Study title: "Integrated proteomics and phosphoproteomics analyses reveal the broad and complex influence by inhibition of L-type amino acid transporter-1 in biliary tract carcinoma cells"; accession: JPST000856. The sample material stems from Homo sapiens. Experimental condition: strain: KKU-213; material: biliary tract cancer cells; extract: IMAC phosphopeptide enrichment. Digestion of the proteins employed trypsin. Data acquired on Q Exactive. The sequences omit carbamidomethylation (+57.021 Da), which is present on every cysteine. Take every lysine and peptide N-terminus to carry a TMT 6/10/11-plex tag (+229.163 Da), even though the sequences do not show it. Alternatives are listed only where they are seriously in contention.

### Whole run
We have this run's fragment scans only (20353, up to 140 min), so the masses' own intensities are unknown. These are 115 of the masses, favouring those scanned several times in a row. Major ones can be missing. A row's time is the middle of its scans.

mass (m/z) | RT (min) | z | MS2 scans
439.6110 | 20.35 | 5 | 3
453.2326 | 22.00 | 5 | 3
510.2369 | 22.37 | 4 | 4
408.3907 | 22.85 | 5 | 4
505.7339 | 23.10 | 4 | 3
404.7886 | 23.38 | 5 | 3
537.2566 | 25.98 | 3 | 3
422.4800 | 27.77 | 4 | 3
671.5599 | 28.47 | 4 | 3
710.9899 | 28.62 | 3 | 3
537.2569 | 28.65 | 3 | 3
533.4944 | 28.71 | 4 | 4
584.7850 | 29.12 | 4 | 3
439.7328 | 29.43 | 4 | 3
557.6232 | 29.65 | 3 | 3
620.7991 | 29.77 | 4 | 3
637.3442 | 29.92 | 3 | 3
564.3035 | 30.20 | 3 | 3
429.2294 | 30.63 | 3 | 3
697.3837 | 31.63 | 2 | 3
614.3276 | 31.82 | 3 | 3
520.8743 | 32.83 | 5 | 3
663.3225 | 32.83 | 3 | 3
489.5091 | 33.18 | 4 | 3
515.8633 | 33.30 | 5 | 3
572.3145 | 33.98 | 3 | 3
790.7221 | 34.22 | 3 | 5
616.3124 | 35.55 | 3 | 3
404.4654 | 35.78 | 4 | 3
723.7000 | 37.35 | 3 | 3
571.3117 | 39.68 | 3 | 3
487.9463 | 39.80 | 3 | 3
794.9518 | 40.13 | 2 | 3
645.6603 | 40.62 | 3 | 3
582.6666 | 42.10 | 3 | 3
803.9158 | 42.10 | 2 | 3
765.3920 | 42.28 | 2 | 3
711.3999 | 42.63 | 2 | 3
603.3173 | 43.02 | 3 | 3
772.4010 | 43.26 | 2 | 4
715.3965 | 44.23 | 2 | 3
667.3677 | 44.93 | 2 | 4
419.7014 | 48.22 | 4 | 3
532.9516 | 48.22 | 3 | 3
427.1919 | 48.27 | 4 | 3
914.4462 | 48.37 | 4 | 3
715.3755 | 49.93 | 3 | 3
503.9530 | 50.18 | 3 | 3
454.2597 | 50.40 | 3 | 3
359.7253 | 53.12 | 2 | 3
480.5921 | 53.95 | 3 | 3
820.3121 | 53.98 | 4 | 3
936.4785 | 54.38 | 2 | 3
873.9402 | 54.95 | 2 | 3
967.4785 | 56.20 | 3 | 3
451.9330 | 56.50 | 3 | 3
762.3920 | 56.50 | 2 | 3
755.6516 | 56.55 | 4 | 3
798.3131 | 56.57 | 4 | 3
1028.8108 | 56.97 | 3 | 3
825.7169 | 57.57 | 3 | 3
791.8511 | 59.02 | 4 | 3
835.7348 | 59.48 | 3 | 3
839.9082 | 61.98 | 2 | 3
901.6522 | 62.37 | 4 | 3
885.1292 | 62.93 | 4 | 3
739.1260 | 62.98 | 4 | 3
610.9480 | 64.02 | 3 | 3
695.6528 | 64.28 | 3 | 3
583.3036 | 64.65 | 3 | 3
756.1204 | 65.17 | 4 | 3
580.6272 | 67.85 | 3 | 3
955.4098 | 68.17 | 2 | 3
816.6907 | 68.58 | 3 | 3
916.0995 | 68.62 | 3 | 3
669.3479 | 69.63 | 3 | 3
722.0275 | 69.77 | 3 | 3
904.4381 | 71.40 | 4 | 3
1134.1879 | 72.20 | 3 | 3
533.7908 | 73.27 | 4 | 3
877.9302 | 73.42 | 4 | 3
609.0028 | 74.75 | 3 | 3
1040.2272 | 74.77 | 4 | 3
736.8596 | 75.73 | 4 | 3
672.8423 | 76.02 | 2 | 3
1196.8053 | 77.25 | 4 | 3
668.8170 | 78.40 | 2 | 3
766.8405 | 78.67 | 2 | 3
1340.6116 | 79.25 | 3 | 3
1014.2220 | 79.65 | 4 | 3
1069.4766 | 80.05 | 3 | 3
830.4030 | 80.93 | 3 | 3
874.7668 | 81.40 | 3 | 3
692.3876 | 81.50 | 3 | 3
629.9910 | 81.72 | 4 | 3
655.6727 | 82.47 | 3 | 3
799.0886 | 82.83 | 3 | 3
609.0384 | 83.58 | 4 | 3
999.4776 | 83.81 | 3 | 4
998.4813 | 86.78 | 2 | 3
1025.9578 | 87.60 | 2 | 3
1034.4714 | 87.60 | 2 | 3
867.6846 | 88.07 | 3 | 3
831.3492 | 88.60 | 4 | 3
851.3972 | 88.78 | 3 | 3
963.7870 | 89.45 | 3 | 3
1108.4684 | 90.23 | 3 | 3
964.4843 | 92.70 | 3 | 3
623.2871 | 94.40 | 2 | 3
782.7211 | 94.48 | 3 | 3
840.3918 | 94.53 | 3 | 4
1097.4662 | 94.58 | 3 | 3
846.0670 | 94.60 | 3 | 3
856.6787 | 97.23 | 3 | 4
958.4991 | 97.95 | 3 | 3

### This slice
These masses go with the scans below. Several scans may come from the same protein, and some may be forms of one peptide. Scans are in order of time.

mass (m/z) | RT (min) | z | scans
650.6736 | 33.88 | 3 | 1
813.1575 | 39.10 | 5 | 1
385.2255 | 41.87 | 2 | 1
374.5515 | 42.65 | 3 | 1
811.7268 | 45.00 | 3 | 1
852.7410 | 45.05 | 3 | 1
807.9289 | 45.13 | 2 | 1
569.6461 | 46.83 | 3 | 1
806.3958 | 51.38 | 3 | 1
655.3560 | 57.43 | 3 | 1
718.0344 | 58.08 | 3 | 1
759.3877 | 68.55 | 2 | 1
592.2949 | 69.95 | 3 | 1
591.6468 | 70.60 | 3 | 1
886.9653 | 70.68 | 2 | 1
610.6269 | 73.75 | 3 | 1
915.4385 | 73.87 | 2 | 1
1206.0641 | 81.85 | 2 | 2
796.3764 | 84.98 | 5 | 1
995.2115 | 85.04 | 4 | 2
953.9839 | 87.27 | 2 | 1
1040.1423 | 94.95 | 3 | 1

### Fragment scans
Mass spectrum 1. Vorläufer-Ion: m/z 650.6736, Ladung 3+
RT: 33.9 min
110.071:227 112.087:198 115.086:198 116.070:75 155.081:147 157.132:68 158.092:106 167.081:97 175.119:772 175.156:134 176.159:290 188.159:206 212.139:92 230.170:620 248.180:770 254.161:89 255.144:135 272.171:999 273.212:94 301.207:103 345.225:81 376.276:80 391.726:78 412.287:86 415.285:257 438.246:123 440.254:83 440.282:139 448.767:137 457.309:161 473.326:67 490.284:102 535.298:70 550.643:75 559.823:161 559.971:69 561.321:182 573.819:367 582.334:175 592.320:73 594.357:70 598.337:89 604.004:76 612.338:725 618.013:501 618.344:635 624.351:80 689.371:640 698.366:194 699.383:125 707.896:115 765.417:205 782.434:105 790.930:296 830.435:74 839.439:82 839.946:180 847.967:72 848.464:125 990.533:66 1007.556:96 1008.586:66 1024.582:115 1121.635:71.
Best candidate: ARPGGGGPQRPGPPS[Phospho]PR
Posterior probability: 99%
Ion assignments: 272.171 = y2, 175.119 = y1, 689.371 = y7-H3PO4, 618.344 = prec-H3PO4^3+ M+1, 230.170 = tag ion, 618.013 = prec-H3PO4^3+, 573.819 = b10-NH3^2+, 790.930 = b15-H3PO4^2+, 765.417 = b7-NH3, 112.087 = immonium R-NH3, 698.366 = y15-H3PO4^2+, 582.334 = b10^2+, 457.309 = b2, 155.081 = internal PG, 440.282 = b2-NH3, 255.144 = y2-NH3, 699.383 = b13-NH3^2+, 438.246 = y4-H3PO4, 707.896 = b13^2+, 158.092 = y1-NH3, 301.207 = b1, 1007.556 = b9, 273.212 = a1, 254.161 = y2-H2O, 440.254 = b8^2+, 391.726 = b7^2+, 592.320 = y6-H3PO4, 594.357 = b4-NH3, 535.298 = y5-H3PO4, 990.533 = b9-NH3

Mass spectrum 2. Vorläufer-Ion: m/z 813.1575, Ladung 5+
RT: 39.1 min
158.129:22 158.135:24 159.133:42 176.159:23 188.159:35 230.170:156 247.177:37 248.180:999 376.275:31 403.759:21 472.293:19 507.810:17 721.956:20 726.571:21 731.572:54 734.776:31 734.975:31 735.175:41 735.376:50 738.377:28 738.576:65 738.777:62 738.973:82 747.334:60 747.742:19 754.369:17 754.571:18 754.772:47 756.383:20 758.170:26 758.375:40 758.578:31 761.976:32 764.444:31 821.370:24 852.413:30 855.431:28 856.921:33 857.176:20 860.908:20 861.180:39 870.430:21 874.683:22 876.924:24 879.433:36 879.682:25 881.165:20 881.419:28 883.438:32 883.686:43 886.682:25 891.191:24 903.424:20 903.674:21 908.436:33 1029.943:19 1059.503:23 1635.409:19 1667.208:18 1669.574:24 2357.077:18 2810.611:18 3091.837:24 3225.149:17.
Best candidate: none found

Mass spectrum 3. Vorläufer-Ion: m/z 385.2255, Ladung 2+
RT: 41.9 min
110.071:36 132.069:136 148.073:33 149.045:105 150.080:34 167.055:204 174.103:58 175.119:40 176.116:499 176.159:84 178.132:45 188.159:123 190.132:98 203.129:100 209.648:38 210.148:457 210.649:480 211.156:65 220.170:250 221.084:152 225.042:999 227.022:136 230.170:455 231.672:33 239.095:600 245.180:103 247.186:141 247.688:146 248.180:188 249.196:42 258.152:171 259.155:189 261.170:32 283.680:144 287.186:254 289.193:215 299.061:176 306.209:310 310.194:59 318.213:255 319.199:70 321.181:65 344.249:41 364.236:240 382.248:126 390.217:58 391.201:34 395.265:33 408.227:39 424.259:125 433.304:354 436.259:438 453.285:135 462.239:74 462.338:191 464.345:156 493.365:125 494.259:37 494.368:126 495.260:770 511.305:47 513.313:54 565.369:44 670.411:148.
Best candidate: not identified

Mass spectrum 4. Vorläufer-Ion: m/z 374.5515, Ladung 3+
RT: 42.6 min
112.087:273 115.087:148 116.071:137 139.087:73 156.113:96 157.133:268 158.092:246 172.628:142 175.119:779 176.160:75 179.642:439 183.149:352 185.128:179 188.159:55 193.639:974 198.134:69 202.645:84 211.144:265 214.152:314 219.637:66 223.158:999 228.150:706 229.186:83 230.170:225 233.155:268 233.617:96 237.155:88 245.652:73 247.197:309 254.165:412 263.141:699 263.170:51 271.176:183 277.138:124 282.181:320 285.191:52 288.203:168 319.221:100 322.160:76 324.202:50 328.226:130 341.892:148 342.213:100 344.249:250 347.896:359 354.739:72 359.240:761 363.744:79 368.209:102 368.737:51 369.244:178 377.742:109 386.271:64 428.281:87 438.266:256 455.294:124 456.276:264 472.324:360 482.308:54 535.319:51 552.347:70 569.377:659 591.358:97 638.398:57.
Best candidate: RS[Phospho]PALLR
Posterior probability: 65%
Lower-ranked matches: RS[Phospho]PLALR (confidence 5%)
Ion assignments (first sequence): 193.639 = b1^2+, 175.119 = y1, 228.150 = b2-H3PO4^2+, 569.377 = y5, 472.324 = y4, 282.181 = internal PAL, 112.087 = immonium R-NH3, 158.092 = y1-NH3, 230.170 = tag ion, 271.176 = y2-NH3, 288.203 = y2, 341.892 = prec-H3PO4^3+, 455.294 = b2-H3PO4, 277.138 = b2^2+, 552.347 = b3-H3PO4, 386.271 = b1, 638.398 = y6-H3PO4, 285.191 = y5^2+, 368.737 = b5-H3PO4^2+

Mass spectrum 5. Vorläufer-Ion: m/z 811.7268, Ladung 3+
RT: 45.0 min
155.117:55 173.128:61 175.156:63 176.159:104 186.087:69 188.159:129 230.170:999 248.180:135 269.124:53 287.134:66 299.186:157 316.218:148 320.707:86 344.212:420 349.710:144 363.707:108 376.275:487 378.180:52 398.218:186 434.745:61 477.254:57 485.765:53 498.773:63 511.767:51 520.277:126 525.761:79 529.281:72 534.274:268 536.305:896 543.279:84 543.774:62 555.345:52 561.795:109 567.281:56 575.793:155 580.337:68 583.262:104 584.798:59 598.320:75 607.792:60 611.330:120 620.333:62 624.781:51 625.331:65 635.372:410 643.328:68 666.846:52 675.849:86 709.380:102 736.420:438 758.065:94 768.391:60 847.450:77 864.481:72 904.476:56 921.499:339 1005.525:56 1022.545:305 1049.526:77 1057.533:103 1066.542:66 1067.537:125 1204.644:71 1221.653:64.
Best candidate: NPRES[Phospho]TGNM[Oxidation]VTGQTVCK
Posterior probability: 95%
Ion assignments: 230.170 = tag ion, 536.305 = y2, 376.275 = y1, 736.420 = y4, 344.212 = b1, 635.372 = y3, 921.499 = y6, 1022.545 = y7, 534.274 = b8-H3PO4^2+, 398.218 = b5-H3PO4^2+, 299.186 = b3^2+, 316.218 = a1, 1067.537 = b8-H3PO4, 363.707 = b4^2+, 583.262 = b8^2+, 709.380 = b4-NH3, 847.450 = y5-NH3, 864.481 = y5, 1204.644 = y9-CH4SO, 186.087 = internal GQ, 580.337 = b3-NH3, 287.134 = internal TGQ, 607.792 = b9-H3PO4^2+, 477.254 = b7-H3PO4^2+, 904.476 = y6-NH3, 1005.525 = y7-NH3, 269.124 = internal TGQ-H2O

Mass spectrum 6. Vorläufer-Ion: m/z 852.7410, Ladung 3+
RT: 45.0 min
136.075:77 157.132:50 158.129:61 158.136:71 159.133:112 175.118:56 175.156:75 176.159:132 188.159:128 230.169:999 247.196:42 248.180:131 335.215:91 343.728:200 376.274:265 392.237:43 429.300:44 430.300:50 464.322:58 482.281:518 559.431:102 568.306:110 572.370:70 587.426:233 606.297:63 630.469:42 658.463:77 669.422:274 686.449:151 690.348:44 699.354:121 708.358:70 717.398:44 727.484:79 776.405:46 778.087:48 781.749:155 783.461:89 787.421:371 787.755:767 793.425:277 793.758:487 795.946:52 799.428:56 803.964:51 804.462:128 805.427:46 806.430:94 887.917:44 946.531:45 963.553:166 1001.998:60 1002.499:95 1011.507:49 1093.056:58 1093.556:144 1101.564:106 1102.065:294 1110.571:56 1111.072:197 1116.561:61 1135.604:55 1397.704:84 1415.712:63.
Best candidate: KAS[Phospho]GS[Phospho]ENEGDYNPGRK
Posterior probability: 90%
Ion assignments: 230.169 = tag ion, 482.281 = y6^2+, 669.422 = y4-NH3, 376.274 = y1, 587.426 = b1, 343.728 = y4^2+, 963.553 = y6, 686.449 = y4, 568.306 = y8^2+, 559.431 = a1, 335.215 = y4-NH3^2+, 783.461 = y5-NH3, 727.484 = b3-H3PO4, 658.463 = b2, 136.075 = immonium Y, 572.370 = y3-NH3, 1135.604 = y8, 946.531 = y6-NH3, 392.237 = y5-NH3^2+, 630.469 = a2

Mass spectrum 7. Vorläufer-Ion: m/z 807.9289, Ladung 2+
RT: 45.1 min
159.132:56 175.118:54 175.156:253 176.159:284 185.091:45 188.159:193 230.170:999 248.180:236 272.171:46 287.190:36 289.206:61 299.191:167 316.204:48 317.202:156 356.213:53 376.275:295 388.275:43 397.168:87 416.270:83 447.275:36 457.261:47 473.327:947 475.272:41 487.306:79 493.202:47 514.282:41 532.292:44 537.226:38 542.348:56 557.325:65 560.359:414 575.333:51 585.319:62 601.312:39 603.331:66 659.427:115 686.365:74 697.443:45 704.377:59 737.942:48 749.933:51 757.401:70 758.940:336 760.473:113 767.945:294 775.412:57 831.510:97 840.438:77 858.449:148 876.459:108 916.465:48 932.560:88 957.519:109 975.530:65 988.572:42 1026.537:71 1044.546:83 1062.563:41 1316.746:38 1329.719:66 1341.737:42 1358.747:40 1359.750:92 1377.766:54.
Best candidate: S[Phospho]GTGATATVSPK
Posterior probability: 45%
Lower-ranked matches: SGTGAT[Phospho]ATVSPK (confidence 20%); SGTGATAT[Phospho]VSPK (confidence 15%); SGTGATATVS[Phospho]PK (confidence 10%)
Positional isomers that this scan does not fully resolve.
Ion assignments (first sequence): 230.170 = tag ion, 473.327 = y2, 560.359 = y3, 758.940 = prec-H3PO4^2+, 376.275 = y1, 858.449 = b8-H3PO4, 659.427 = y4, 760.473 = y5, 957.519 = b9-H3PO4, 831.510 = y6, 932.560 = y7, 397.168 = b1, 1044.546 = b10-H3PO4, 686.365 = b6-H3PO4, 757.401 = b7-H3PO4, 585.319 = b5-H3PO4, 542.348 = y3-H2O, 356.213 = b2-H3PO4, 457.261 = b3-H3PO4, 185.091 = internal SP, 514.282 = b4-H3PO4, 537.226 = b3-H2O

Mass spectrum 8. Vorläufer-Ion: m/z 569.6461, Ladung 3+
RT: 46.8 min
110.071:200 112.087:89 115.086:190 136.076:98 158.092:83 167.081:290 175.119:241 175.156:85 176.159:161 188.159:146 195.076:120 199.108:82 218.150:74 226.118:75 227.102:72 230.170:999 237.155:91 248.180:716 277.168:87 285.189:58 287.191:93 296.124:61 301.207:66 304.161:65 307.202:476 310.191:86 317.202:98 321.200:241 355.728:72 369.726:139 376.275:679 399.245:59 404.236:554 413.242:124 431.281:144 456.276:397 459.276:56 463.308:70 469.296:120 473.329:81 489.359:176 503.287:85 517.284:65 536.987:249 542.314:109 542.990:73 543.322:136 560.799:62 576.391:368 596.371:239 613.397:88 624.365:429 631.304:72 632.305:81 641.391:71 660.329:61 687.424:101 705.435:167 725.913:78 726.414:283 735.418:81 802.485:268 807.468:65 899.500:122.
Best candidate: SRPAPS[Phospho]PESIK
Posterior probability: 99%
Ion assignments: 230.170 = tag ion, 376.275 = y1, 404.236 = b6-H3PO4^2+, 624.365 = b4-NH3, 456.276 = b2-NH3, 576.391 = y3, 802.485 = y5, 536.987 = prec-H3PO4^3+, 321.200 = b4^2+, 489.359 = y2, 705.435 = y4, 369.726 = b5^2+, 687.424 = y4-H2O, 317.202 = b1, 237.155 = b2^2+, 112.087 = immonium R-NH3, 613.397 = a4, 277.168 = b3-NH3^2+, 641.391 = b4, 807.468 = b6-H3PO4, 517.284 = b8-H3PO4^2+, 560.799 = b9-H3PO4^2+

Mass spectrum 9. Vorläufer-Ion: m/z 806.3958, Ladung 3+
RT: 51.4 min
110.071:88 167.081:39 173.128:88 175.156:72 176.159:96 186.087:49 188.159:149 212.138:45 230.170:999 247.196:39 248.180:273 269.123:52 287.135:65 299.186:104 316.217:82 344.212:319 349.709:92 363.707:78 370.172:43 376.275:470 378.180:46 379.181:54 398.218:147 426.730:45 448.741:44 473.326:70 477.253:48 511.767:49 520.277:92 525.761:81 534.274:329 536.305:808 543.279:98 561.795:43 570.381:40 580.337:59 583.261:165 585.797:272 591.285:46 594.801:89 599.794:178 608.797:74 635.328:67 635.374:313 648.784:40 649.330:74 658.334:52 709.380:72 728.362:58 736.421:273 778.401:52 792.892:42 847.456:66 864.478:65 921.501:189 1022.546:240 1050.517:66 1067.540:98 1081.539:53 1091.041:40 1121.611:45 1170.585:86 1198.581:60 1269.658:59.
Against scan 5, this peptide measures about 15.99 Da lighter. Shared peaks include scan 5's b8^2+, y1, y2, y3, y4, y5, y6 and y7.
Best candidate: NPRES[Phospho]TGNMVTGQTVCK
Posterior probability: 95%
Ion assignments: 230.170 = tag ion, 536.305 = y2, 376.275 = y1, 534.274 = b8-H3PO4^2+, 344.212 = b1, 635.374 = y3, 736.421 = y4, 1022.546 = y7, 921.501 = y6, 599.794 = b9-H3PO4^2+, 583.261 = b8^2+, 398.218 = b5-H3PO4^2+, 299.186 = b3^2+, 1067.540 = b8-H3PO4, 316.217 = a1, 363.707 = b4^2+, 649.330 = b10-H3PO4^2+, 709.380 = b4-NH3, 847.456 = y5-NH3, 287.135 = internal TGQ, 864.478 = y5, 1198.581 = b9-H3PO4, 580.337 = b3-NH3, 728.362 = b12-H3PO4^2+, 269.123 = internal TGQ-H2O, 186.087 = internal GQ, 477.253 = b7-H3PO4^2+, 1121.611 = y8, 448.741 = b6-H3PO4^2+, 648.784 = b9^2+

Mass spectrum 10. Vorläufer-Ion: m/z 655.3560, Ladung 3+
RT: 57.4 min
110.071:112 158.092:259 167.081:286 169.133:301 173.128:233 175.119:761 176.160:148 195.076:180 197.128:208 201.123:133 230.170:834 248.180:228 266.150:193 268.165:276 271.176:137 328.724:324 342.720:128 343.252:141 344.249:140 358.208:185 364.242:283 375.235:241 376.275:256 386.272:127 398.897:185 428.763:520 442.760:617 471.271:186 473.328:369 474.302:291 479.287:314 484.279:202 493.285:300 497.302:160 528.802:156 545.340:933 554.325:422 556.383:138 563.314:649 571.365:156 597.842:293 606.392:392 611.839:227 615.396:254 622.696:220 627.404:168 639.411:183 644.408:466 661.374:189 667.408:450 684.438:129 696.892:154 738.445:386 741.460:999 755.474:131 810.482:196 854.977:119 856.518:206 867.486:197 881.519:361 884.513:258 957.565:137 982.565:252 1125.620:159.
Best candidate: RQGLAETAS[Phospho]PVAVSLR
Posterior probability: 99%
Ion assignments: 741.460 = y7, 545.340 = y5, 230.170 = tag ion, 175.119 = y1, 563.314 = b9-H3PO4^2+, 442.760 = b6^2+, 644.408 = y6, 667.408 = b4-NH3, 554.325 = b3-NH3, 738.445 = b5-NH3, 881.519 = y9-H3PO4, 169.133 = internal PV-CO, 493.285 = b7^2+, 474.302 = y4, 268.165 = internal PVA, 158.092 = y1-NH3, 884.513 = b6, 982.565 = y10-H3PO4, 375.235 = y3, 173.128 = internal SL-CO, 611.839 = b10-H3PO4^2+, 622.696 = prec-H3PO4^3+, 197.128 = internal PV, 856.518 = a6, 484.279 = b7-H2O^2+, 867.486 = b6-NH3, 810.482 = y8-H3PO4, 661.374 = b11-H3PO4^2+, 358.208 = y3-NH3, 497.302 = b2-NH3, 1125.620 = b9-H3PO4, 528.802 = b8^2+, 696.892 = b12-H3PO4^2+, 271.176 = y2-NH3, 201.123 = internal SL, 755.474 = b5, 684.438 = b4, 342.720 = b4^2+, 386.272 = b1

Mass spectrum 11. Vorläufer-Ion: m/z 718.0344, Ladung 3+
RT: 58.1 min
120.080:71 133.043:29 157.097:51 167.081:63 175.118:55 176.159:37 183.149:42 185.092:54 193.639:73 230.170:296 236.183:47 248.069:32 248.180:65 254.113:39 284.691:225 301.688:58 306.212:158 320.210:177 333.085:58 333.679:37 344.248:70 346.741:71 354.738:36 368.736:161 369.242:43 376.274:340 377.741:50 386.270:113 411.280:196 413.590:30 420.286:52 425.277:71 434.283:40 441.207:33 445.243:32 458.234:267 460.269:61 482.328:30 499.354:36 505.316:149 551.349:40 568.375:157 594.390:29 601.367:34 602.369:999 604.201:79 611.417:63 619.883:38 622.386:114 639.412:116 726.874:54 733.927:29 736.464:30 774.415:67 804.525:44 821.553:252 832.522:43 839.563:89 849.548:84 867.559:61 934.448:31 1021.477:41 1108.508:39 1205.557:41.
Best candidate: RLS[Phospho]APLPSSCGDPEK
Posterior probability: 99%
Ion assignments: 602.369 = y3, 376.274 = y1, 230.170 = tag ion, 284.691 = b3-H3PO4^2+, 320.210 = b4-H3PO4^2+, 368.736 = b5-H3PO4^2+, 568.375 = b3-H3PO4, 505.316 = y2, 639.412 = b4-H3PO4, 386.270 = b1, 849.548 = b6-H3PO4, 604.201 = internal PSSCGD, 193.639 = b1^2+, 425.277 = b6-H3PO4^2+, 774.415 = y5, 167.081 = internal PS-H2O, 301.688 = y3^2+, 333.085 = internal CGD, 726.874 = b12-H3PO4^2+, 185.092 = internal PS, 157.097 = internal PS-CO, 1021.477 = y7, 1205.557 = y9, 1108.508 = y8, 333.679 = b3^2+, 499.354 = b2, 248.069 = internal SC, 934.448 = y6, 482.328 = b2-NH3, 736.464 = b5-H3PO4, 133.043 = immonium C(cam)

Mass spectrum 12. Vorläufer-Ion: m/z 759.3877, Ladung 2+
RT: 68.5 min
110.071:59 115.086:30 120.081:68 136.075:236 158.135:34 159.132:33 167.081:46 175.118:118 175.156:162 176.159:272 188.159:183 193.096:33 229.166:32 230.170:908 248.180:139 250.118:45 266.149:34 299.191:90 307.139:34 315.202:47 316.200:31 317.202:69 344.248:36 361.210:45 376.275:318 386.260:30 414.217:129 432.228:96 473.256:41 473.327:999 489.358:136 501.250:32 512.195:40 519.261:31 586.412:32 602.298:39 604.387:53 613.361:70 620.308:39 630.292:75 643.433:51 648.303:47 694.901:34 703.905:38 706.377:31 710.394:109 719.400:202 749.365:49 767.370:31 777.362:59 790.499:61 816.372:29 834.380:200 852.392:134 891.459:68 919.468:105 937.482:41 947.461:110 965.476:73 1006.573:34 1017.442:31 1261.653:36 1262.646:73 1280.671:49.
Best candidate: S[Phospho]DSEFGIPK
Posterior probability: 75%
Lower-ranked matches: SDS[Phospho]EFGIPK (confidence 25%)
Positional isomers that this scan does not fully resolve.
Ion assignments (first sequence): 473.327 = y2, 230.170 = tag ion, 376.275 = y1, 834.380 = b6-H3PO4, 414.217 = b2-H3PO4, 947.461 = b7-H3PO4, 710.394 = prec-H3PO4^2+, 630.292 = b4-H3PO4, 120.081 = immonium F, 790.499 = y5, 777.362 = b5-H3PO4, 643.433 = y4, 512.195 = b2, 1006.573 = y7, 501.250 = b3-H3PO4, 586.412 = y3

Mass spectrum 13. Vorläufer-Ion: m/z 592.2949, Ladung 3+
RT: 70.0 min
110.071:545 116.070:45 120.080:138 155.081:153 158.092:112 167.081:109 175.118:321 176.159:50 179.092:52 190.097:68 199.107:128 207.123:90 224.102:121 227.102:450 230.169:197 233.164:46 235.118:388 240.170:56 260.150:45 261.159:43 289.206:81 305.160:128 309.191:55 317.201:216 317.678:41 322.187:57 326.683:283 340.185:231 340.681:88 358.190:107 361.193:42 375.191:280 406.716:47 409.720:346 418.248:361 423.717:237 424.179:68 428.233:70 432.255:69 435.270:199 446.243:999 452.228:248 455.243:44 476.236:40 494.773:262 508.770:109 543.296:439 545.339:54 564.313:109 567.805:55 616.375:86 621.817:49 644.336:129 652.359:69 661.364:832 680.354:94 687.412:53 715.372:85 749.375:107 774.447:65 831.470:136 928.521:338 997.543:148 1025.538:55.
Best candidate: SEPHS[Phospho]PGIPEIFR
Posterior probability: 99%
Ion assignments: 446.243 = b2, 661.364 = y5, 110.071 = immonium H, 227.102 = internal EP, 543.296 = b3, 235.118 = internal PH, 418.248 = a2, 928.521 = y8, 175.118 = y1, 375.191 = b5-H3PO4^2+, 452.228 = b7-H3PO4^2+, 423.717 = b6-H3PO4^2+, 340.185 = internal IPE, 317.201 = b1, 435.270 = y3, 230.169 = tag ion, 155.081 = internal PG, 997.543 = y9-H3PO4, 120.080 = immonium F, 831.470 = y7, 644.336 = y5-NH3, 305.160 = y2-NH3, 199.107 = internal EP-CO, 158.092 = y1-NH3, 508.770 = b8-H3PO4^2+, 564.313 = y4, 749.375 = b5-H3PO4, 680.354 = b4, 207.123 = internal PH-CO, 340.681 = b4^2+, 289.206 = a1, 428.233 = b2-H2O, 652.359 = a4, 424.179 = b5^2+, 774.447 = y6, 322.187 = y2, 567.805 = y10-H3PO4^2+, 621.817 = b10-H3PO4^2+, 233.164 = internal IF-CO, 261.159 = internal IF

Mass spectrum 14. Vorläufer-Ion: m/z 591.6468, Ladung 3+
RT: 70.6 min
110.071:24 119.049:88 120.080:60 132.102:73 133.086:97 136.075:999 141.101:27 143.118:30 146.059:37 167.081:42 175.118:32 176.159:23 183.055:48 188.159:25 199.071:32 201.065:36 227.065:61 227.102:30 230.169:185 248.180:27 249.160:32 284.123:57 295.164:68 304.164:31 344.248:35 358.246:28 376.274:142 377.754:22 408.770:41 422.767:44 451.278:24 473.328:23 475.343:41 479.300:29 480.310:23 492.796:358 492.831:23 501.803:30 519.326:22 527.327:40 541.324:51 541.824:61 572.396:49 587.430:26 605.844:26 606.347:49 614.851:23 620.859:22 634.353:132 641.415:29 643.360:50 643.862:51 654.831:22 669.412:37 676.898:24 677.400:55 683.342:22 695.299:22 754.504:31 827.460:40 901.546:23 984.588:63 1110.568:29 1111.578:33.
Best candidate: KQEGT[Phospho]PEGLYL
Posterior probability: 99%
Ion assignments: 136.075 = immonium Y, 492.796 = b5-H3PO4^2+, 230.169 = tag ion, 634.353 = b8-H3PO4^2+, 132.102 = y1, 295.164 = y2, 984.588 = b5-H3PO4, 541.824 = b6-H3PO4^2+ M+1, 284.123 = internal PEG, 541.324 = b6-H3PO4^2+, 422.767 = b3^2+, 227.102 = internal PE, 358.246 = b2^2+, 605.844 = b7-H3PO4^2+, 587.430 = b1, 451.278 = b4^2+, 901.546 = b4, 654.831 = b7^2+, 683.342 = b8^2+

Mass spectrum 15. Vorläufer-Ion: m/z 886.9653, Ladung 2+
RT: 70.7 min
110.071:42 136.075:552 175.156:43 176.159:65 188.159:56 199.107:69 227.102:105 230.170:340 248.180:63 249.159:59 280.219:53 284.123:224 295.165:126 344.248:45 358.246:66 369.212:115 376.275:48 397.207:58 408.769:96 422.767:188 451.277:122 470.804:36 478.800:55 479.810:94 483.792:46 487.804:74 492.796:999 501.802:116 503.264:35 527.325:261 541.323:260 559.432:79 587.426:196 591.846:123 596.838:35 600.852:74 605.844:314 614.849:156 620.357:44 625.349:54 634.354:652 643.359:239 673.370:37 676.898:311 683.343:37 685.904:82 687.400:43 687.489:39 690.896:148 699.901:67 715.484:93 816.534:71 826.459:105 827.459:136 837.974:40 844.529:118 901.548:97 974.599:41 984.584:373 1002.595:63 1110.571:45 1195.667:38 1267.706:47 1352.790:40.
Same neutral mass as scan 14, at another charge and at about the same time. The peaks in common include that scan's b1, b4, b8^2+ and y2.
Best candidate: KQEGT[Phospho]PEGLYL
Posterior probability: 99%
Ion assignments: 492.796 = b5-H3PO4^2+, 634.354 = b8-H3PO4^2+, 136.075 = immonium Y, 984.584 = b5-H3PO4, 230.170 = tag ion, 605.844 = b7-H3PO4^2+, 541.323 = b6-H3PO4^2+, 284.123 = internal PEG, 587.426 = b1, 690.896 = b9-H3PO4^2+, 295.165 = y2, 844.529 = b3, 227.102 = internal PE, 901.548 = b4, 715.484 = b2, 559.432 = a1, 816.534 = a3, 199.107 = internal PE-CO, 397.207 = internal PEGL, 1267.706 = b8-H3PO4, 837.974 = prec-H3PO4^2+, 687.489 = a2, 683.343 = b8^2+

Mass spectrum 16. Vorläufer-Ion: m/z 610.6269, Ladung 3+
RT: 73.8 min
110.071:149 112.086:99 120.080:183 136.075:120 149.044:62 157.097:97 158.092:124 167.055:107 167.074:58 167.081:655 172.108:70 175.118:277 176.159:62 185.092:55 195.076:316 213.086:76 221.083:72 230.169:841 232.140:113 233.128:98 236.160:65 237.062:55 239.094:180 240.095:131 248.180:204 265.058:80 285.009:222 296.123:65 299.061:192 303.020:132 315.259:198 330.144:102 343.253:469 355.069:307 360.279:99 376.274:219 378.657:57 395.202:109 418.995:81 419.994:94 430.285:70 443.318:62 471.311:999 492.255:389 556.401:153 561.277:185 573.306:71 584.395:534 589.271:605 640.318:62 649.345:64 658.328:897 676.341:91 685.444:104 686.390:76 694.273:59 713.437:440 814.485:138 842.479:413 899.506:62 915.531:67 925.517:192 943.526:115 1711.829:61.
Best candidate: LQLEETMPS[Phospho]PYGR
Posterior probability: 99%
Ion assignments: 471.311 = b2, 658.328 = y6-H3PO4, 230.169 = tag ion, 584.395 = b3, 343.253 = b1, 713.437 = b4, 842.479 = b5, 492.255 = y4, 175.118 = y1, 315.259 = a1, 925.517 = b6-H2O, 561.277 = y5-H3PO4, 556.401 = a3, 814.485 = a5, 158.092 = y1-NH3, 136.075 = immonium Y, 943.526 = b6, 232.140 = y2, 395.202 = y3, 685.444 = a4, 112.086 = immonium R-NH3, 265.058 = internal PS[Phospho], 915.531 = a6, 443.318 = a2, 378.657 = y6^2+, 237.062 = internal PS[Phospho]-CO

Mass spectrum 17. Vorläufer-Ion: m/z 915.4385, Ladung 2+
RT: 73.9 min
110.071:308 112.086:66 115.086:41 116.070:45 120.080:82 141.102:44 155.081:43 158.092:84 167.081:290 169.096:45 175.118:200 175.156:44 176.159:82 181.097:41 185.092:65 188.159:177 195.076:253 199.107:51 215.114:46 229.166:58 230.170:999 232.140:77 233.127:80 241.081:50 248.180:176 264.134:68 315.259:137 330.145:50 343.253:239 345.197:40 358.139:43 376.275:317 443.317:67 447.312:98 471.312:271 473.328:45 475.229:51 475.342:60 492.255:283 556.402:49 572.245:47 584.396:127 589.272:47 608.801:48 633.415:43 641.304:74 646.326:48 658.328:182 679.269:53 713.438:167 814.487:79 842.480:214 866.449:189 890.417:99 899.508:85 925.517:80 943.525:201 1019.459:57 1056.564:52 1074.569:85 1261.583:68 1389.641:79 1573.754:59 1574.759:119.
The same neutral mass as scan 16, in a different charge state and at about the same time. Recurring here: that scan's b2, b3, b4, b5, b6, y1, y2 and y4.
Best candidate: LQLEETMPS[Phospho]PYGR
Posterior probability: 99%
Ion assignments: 230.170 = tag ion, 492.255 = y4, 471.312 = b2, 343.253 = b1, 842.480 = b5, 943.525 = b6, 175.118 = y1, 866.449 = prec-H3PO4^2+, 658.328 = y6-H3PO4, 713.438 = b4, 315.259 = a1, 584.396 = b3, 890.417 = y8-H3PO4, 1074.569 = b7, 158.092 = y1-NH3, 925.517 = b6-H2O, 1389.641 = y12-H3PO4, 814.487 = a5, 232.140 = y2, 1261.583 = y11-H3PO4, 443.317 = a2, 112.086 = immonium R-NH3, 1019.459 = y9-H3PO4, 1056.564 = b7-H2O, 475.229 = y4-NH3, 330.145 = internal TMP, 556.402 = a3, 215.114 = y2-NH3

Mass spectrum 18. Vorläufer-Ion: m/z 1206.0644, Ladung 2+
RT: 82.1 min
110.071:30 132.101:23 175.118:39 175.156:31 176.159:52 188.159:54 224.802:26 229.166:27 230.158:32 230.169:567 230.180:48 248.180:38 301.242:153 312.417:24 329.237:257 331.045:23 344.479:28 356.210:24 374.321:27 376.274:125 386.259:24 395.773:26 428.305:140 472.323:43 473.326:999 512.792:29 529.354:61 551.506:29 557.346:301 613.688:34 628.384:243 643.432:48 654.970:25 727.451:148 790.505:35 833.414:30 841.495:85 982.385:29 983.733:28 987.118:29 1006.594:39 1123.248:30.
Best candidate: VVEAVNS[Phospho]DSDS[Phospho]EFGIPK
Posterior probability: 40%
Lower-ranked matches: VVEAVNS[Phospho]DS[Phospho]DSEFGIPK (confidence 35%); VVEAVNSDS[Phospho]DS[Phospho]EFGIPK (confidence 25%)
Positional isomers that this scan does not fully resolve.
Ion assignments (first sequence): 473.326 = y2, 230.169 = tag ion, 557.346 = b3, 329.237 = b1, 628.384 = b4, 301.242 = a1, 727.451 = b5, 428.305 = b2, 376.274 = y1, 841.495 = b6, 529.354 = a3, 643.432 = y4, 790.505 = y5

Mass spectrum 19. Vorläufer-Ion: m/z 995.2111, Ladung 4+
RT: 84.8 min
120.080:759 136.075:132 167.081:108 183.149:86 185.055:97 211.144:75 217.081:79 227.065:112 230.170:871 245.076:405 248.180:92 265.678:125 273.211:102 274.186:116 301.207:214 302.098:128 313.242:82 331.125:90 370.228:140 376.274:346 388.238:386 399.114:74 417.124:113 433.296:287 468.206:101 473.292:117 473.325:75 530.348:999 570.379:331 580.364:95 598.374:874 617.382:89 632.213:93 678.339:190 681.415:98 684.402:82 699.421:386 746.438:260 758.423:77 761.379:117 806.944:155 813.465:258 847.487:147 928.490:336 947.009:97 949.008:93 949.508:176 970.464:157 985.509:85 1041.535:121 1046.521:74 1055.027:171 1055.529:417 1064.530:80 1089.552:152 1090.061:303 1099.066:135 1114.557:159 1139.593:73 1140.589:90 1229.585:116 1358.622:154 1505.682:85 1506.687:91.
Best candidate: ASPITNDGEDEFVPS[Phospho]DGLDKDEYTFS[Phospho]PGK
Posterior probability: 80%
Lower-ranked matches: ASPITNDGEDEFVPS[Phospho]DGLDKDEYT[Phospho]FSPGK (confidence 20%)
Positional isomers that this scan does not fully resolve.
Ion assignments (first sequence): 530.348 = y3, 598.374 = b4, 230.170 = tag ion, 120.080 = immonium F, 245.076 = internal ED, 699.421 = b5, 388.238 = b2, 376.274 = y1, 928.490 = b7, 570.379 = a4, 433.296 = y2, 746.438 = y5-H3PO4, 813.465 = b6, 301.207 = b1, 949.508 = y13-H3PO4^2+ M+1, 1114.557 = b9, 1358.622 = b11, 847.487 = y6-H3PO4, 370.228 = b2-H2O, 136.075 = immonium Y, 302.098 = internal DGE, 265.678 = y3^2+, 473.292 = internal DK, 1229.585 = b10, 417.124 = internal DGED, 227.065 = internal ED-H2O, 273.211 = a1, 681.415 = b5-H2O, 580.364 = b4-H2O, 949.008 = y13-H3PO4^2+, 1506.687 = b12 M+1, 1140.589 = y8-H3PO4 M+1, 331.125 = internal TND, 183.149 = internal PI-CO, 1505.682 = b12, 985.509 = b8, 217.081 = internal ED-CO, 211.144 = internal PI, 1139.593 = y8-H3PO4

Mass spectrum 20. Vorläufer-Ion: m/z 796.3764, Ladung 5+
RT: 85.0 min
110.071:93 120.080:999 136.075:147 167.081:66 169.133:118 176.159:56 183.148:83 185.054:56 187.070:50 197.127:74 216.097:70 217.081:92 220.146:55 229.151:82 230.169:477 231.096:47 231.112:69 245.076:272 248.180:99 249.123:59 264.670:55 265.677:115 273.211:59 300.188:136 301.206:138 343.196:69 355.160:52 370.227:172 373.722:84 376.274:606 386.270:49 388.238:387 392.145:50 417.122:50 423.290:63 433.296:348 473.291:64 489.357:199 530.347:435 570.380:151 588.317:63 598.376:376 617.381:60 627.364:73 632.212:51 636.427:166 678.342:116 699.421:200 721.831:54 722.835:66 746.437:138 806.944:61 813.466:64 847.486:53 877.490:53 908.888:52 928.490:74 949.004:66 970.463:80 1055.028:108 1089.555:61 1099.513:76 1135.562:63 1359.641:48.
Best candidate: ASPITNDGEDEFVPS[Phospho]DGLDKDEYTFS[Phospho]PGK
Posterior probability: 75%
Lower-ranked matches: ASPITNDGEDEFVPSDGLDKDEY[Phospho]TFS[Phospho]PGK (confidence 10%)
Positional isomers that this scan does not fully resolve.
Ion assignments (first sequence): 120.080 = immonium F, 376.274 = y1, 230.169 = tag ion, 530.347 = y3, 388.238 = b2, 598.376 = b4, 433.296 = y2, 245.076 = internal ED, 699.421 = b5, 370.227 = b2-H2O, 570.380 = a4, 136.075 = immonium Y, 746.437 = y5-H3PO4, 301.206 = b1, 300.188 = y4-H3PO4^2+, 169.133 = internal VP-CO, 265.677 = y3^2+, 217.081 = internal ED-CO, 373.722 = y5-H3PO4^2+, 928.490 = b7, 197.127 = internal VP, 216.097 = internal TN, 231.112 = internal TF-H2O, 949.004 = y13-H3PO4^2+, 813.466 = b6, 473.291 = internal DK, 588.317 = internal DKD, 249.123 = internal TF, 273.211 = a1, 847.486 = y6-H3PO4, 187.070 = internal GE, 392.145 = internal DEF, 417.122 = internal DGED

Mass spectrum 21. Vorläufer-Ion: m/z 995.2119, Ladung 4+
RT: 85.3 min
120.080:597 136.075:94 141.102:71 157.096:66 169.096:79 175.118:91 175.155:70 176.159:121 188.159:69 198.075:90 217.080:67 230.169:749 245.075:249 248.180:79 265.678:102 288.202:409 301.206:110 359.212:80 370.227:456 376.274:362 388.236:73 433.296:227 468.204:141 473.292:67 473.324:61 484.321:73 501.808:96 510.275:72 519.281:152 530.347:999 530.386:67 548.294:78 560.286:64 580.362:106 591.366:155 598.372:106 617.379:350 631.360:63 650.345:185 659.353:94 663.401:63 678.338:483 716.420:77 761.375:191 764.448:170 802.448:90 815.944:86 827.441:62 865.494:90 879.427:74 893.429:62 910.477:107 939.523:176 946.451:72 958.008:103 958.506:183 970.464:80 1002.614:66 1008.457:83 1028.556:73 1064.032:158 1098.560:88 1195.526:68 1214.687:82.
Best candidate: AS[Phospho]PITNDGEDEFVPS[Phospho]DGLDKDEYTFSPGK
Posterior probability: 98%
Ion assignments: 530.347 = y3, 230.169 = tag ion, 120.080 = immonium F, 678.338 = b4, 370.227 = b2-H3PO4, 376.274 = y1, 617.379 = y4, 245.075 = internal ED, 433.296 = y2, 761.375 = b5-H2O, 650.345 = a4, 958.506 = y13^2+ M+1, 764.448 = y5, 468.204 = b2, 301.206 = b1, 910.477 = b7-H3PO4, 580.362 = b4-H3PO4, 958.008 = y13^2+, 265.678 = y3^2+, 136.075 = immonium Y, 865.494 = y6, 1098.560 = y16-H3PO4^2+, 1008.457 = b7, 1028.556 = y7, 217.080 = internal ED-CO, 473.292 = internal DK, 893.429 = b6

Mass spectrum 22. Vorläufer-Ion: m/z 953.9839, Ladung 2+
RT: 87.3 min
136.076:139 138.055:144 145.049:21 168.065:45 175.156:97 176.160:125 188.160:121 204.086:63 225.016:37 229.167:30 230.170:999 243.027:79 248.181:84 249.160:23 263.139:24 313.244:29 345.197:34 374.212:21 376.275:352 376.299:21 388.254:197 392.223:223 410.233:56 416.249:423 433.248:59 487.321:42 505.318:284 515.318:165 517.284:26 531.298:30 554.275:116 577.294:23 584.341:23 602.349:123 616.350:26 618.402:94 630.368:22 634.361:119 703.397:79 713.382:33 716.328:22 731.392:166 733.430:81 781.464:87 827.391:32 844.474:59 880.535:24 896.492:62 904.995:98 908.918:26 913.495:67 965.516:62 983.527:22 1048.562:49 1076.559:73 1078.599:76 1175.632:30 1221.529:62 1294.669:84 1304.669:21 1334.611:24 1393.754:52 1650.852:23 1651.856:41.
Best candidate: WVSELS[Phospho]YVEEK
Posterior probability: 99%
Ion assignments: 230.170 = tag ion, 416.249 = b1, 376.275 = y1, 505.318 = y2, 388.254 = a1, 731.392 = b4, 515.318 = b2, 136.076 = immonium Y, 602.349 = b3, 634.361 = y3, 904.995 = prec-H3PO4^2+, 1294.669 = y9-H3PO4, 733.430 = y4, 703.397 = a4, 1078.599 = y7-H3PO4, 1076.559 = b7-H3PO4, 913.495 = b6-H3PO4, 896.492 = y5, 965.516 = y6-H3PO4, 844.474 = b5, 487.321 = a2, 713.382 = b4-H2O, 1175.632 = b8-H3PO4, 616.350 = y3-H2O, 263.139 = internal YV, 584.341 = b3-H2O, 1304.669 = b9-H3PO4

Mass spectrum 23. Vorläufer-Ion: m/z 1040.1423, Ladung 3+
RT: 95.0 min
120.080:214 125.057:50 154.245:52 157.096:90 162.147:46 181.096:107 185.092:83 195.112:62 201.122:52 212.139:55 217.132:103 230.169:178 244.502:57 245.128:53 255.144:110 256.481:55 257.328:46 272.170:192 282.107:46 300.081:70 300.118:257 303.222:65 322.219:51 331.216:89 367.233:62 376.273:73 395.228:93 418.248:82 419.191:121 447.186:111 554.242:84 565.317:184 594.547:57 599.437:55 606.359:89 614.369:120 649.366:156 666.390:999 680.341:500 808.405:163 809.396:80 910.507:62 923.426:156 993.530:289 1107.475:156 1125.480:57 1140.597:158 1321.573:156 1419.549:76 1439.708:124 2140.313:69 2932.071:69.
Best candidate: TSFDQDS[Phospho]DVDIFPSDFPTEPPSLPR
Posterior probability: 99%
Ion assignments: 666.390 = y6, 680.341 = b4, 993.530 = y9, 300.118 = internal PSD, 120.080 = immonium F, 272.170 = y2, 565.317 = b3, 230.169 = tag ion, 808.405 = b5, 1140.597 = y10, 649.366 = y6-NH3, 1321.573 = b10-H3PO4, 1107.475 = b8-H3PO4, 923.426 = b6, 1439.708 = y13, 447.186 = internal FPSD, 255.144 = y2-NH3, 217.132 = internal FP-CO, 395.228 = internal PPSL, 157.096 = internal PS-CO, 331.216 = b1, 185.092 = internal PS, 418.248 = b2, 1419.549 = b10, 303.222 = a1, 195.112 = internal PP, 245.128 = internal FP, 201.122 = internal SL, 282.107 = internal PSD-H2O

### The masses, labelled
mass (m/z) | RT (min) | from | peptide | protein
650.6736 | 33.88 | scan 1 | ARPGGGGPQRPGPPS[Phospho]PR | TAF4
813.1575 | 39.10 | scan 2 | unassigned | -
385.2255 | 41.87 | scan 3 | unassigned | -
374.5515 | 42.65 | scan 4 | RS[Phospho]PALLR (uncertain) | -
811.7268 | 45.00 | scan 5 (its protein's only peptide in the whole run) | NPRES[Phospho]TGNM[Oxidation]VTGQTVCK | NCAPD2 (rests on one peptide)
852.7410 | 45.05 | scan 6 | KAS[Phospho]GS[Phospho]ENEGDYNPGRK | TOP2B
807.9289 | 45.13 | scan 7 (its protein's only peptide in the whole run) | S[Phospho]GTGATATVSPK (site uncertain) | SETD3 (rests on one peptide)
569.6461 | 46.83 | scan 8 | SRPAPS[Phospho]PESIK | DDX54
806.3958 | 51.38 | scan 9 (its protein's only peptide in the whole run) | NPRES[Phospho]TGNMVTGQTVCK | NCAPD2 (rests on one peptide)
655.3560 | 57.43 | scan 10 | RQGLAETAS[Phospho]PVAVSLR | PCM1
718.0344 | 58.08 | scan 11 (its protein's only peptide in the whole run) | RLS[Phospho]APLPSSCGDPEK | RNF31 (rests on one peptide)
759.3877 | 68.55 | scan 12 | S[Phospho]DSEFGIPK (site uncertain) | TOP2B
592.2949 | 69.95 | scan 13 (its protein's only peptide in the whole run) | SEPHS[Phospho]PGIPEIFR | ZNF280C (rests on one peptide)
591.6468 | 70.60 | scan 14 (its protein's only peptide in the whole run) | KQEGT[Phospho]PEGLYL | PSMC1 (rests on one peptide)
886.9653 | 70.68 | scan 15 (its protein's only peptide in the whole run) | KQEGT[Phospho]PEGLYL | PSMC1 (rests on one peptide)
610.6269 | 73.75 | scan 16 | LQLEETMPS[Phospho]PYGR | TOP2B
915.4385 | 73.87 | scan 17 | LQLEETMPS[Phospho]PYGR | TOP2B
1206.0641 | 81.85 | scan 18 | VVEAVNS[Phospho]DSDS[Phospho]EFGIPK (site uncertain) | TOP2B
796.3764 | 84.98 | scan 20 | ASPITNDGEDEFVPS[Phospho]DGLDKDEYTFS[Phospho]PGK (site uncertain) | TOP2B
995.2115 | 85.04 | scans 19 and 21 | AS[Phospho]PITNDGEDEFVPS[Phospho]DGLDKDEYTFSPGK | TOP2B
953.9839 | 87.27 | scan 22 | WVSELS[Phospho]YVEEK | PCM1
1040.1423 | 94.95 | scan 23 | TSFDQDS[Phospho]DVDIFPSDFPTEPPSLPR | TOP2B

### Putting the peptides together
- Scans 6, 12, 16, 17, 18, 19, 20, 21 and 23: 6 peptides of DNA topoisomerase 2-beta (TOP2B, Q02880). These scans cover residues 1228-1240, 1399-1427, 1516-1532, 1548-1563 and 1575-1599 of its 1626 residues.
- Scans 10 and 22: 2 peptides of Pericentriolar material 1 protein (PCM1, Q15154). These scans cover residues 853-868 and 986-996 of its 2024 residues.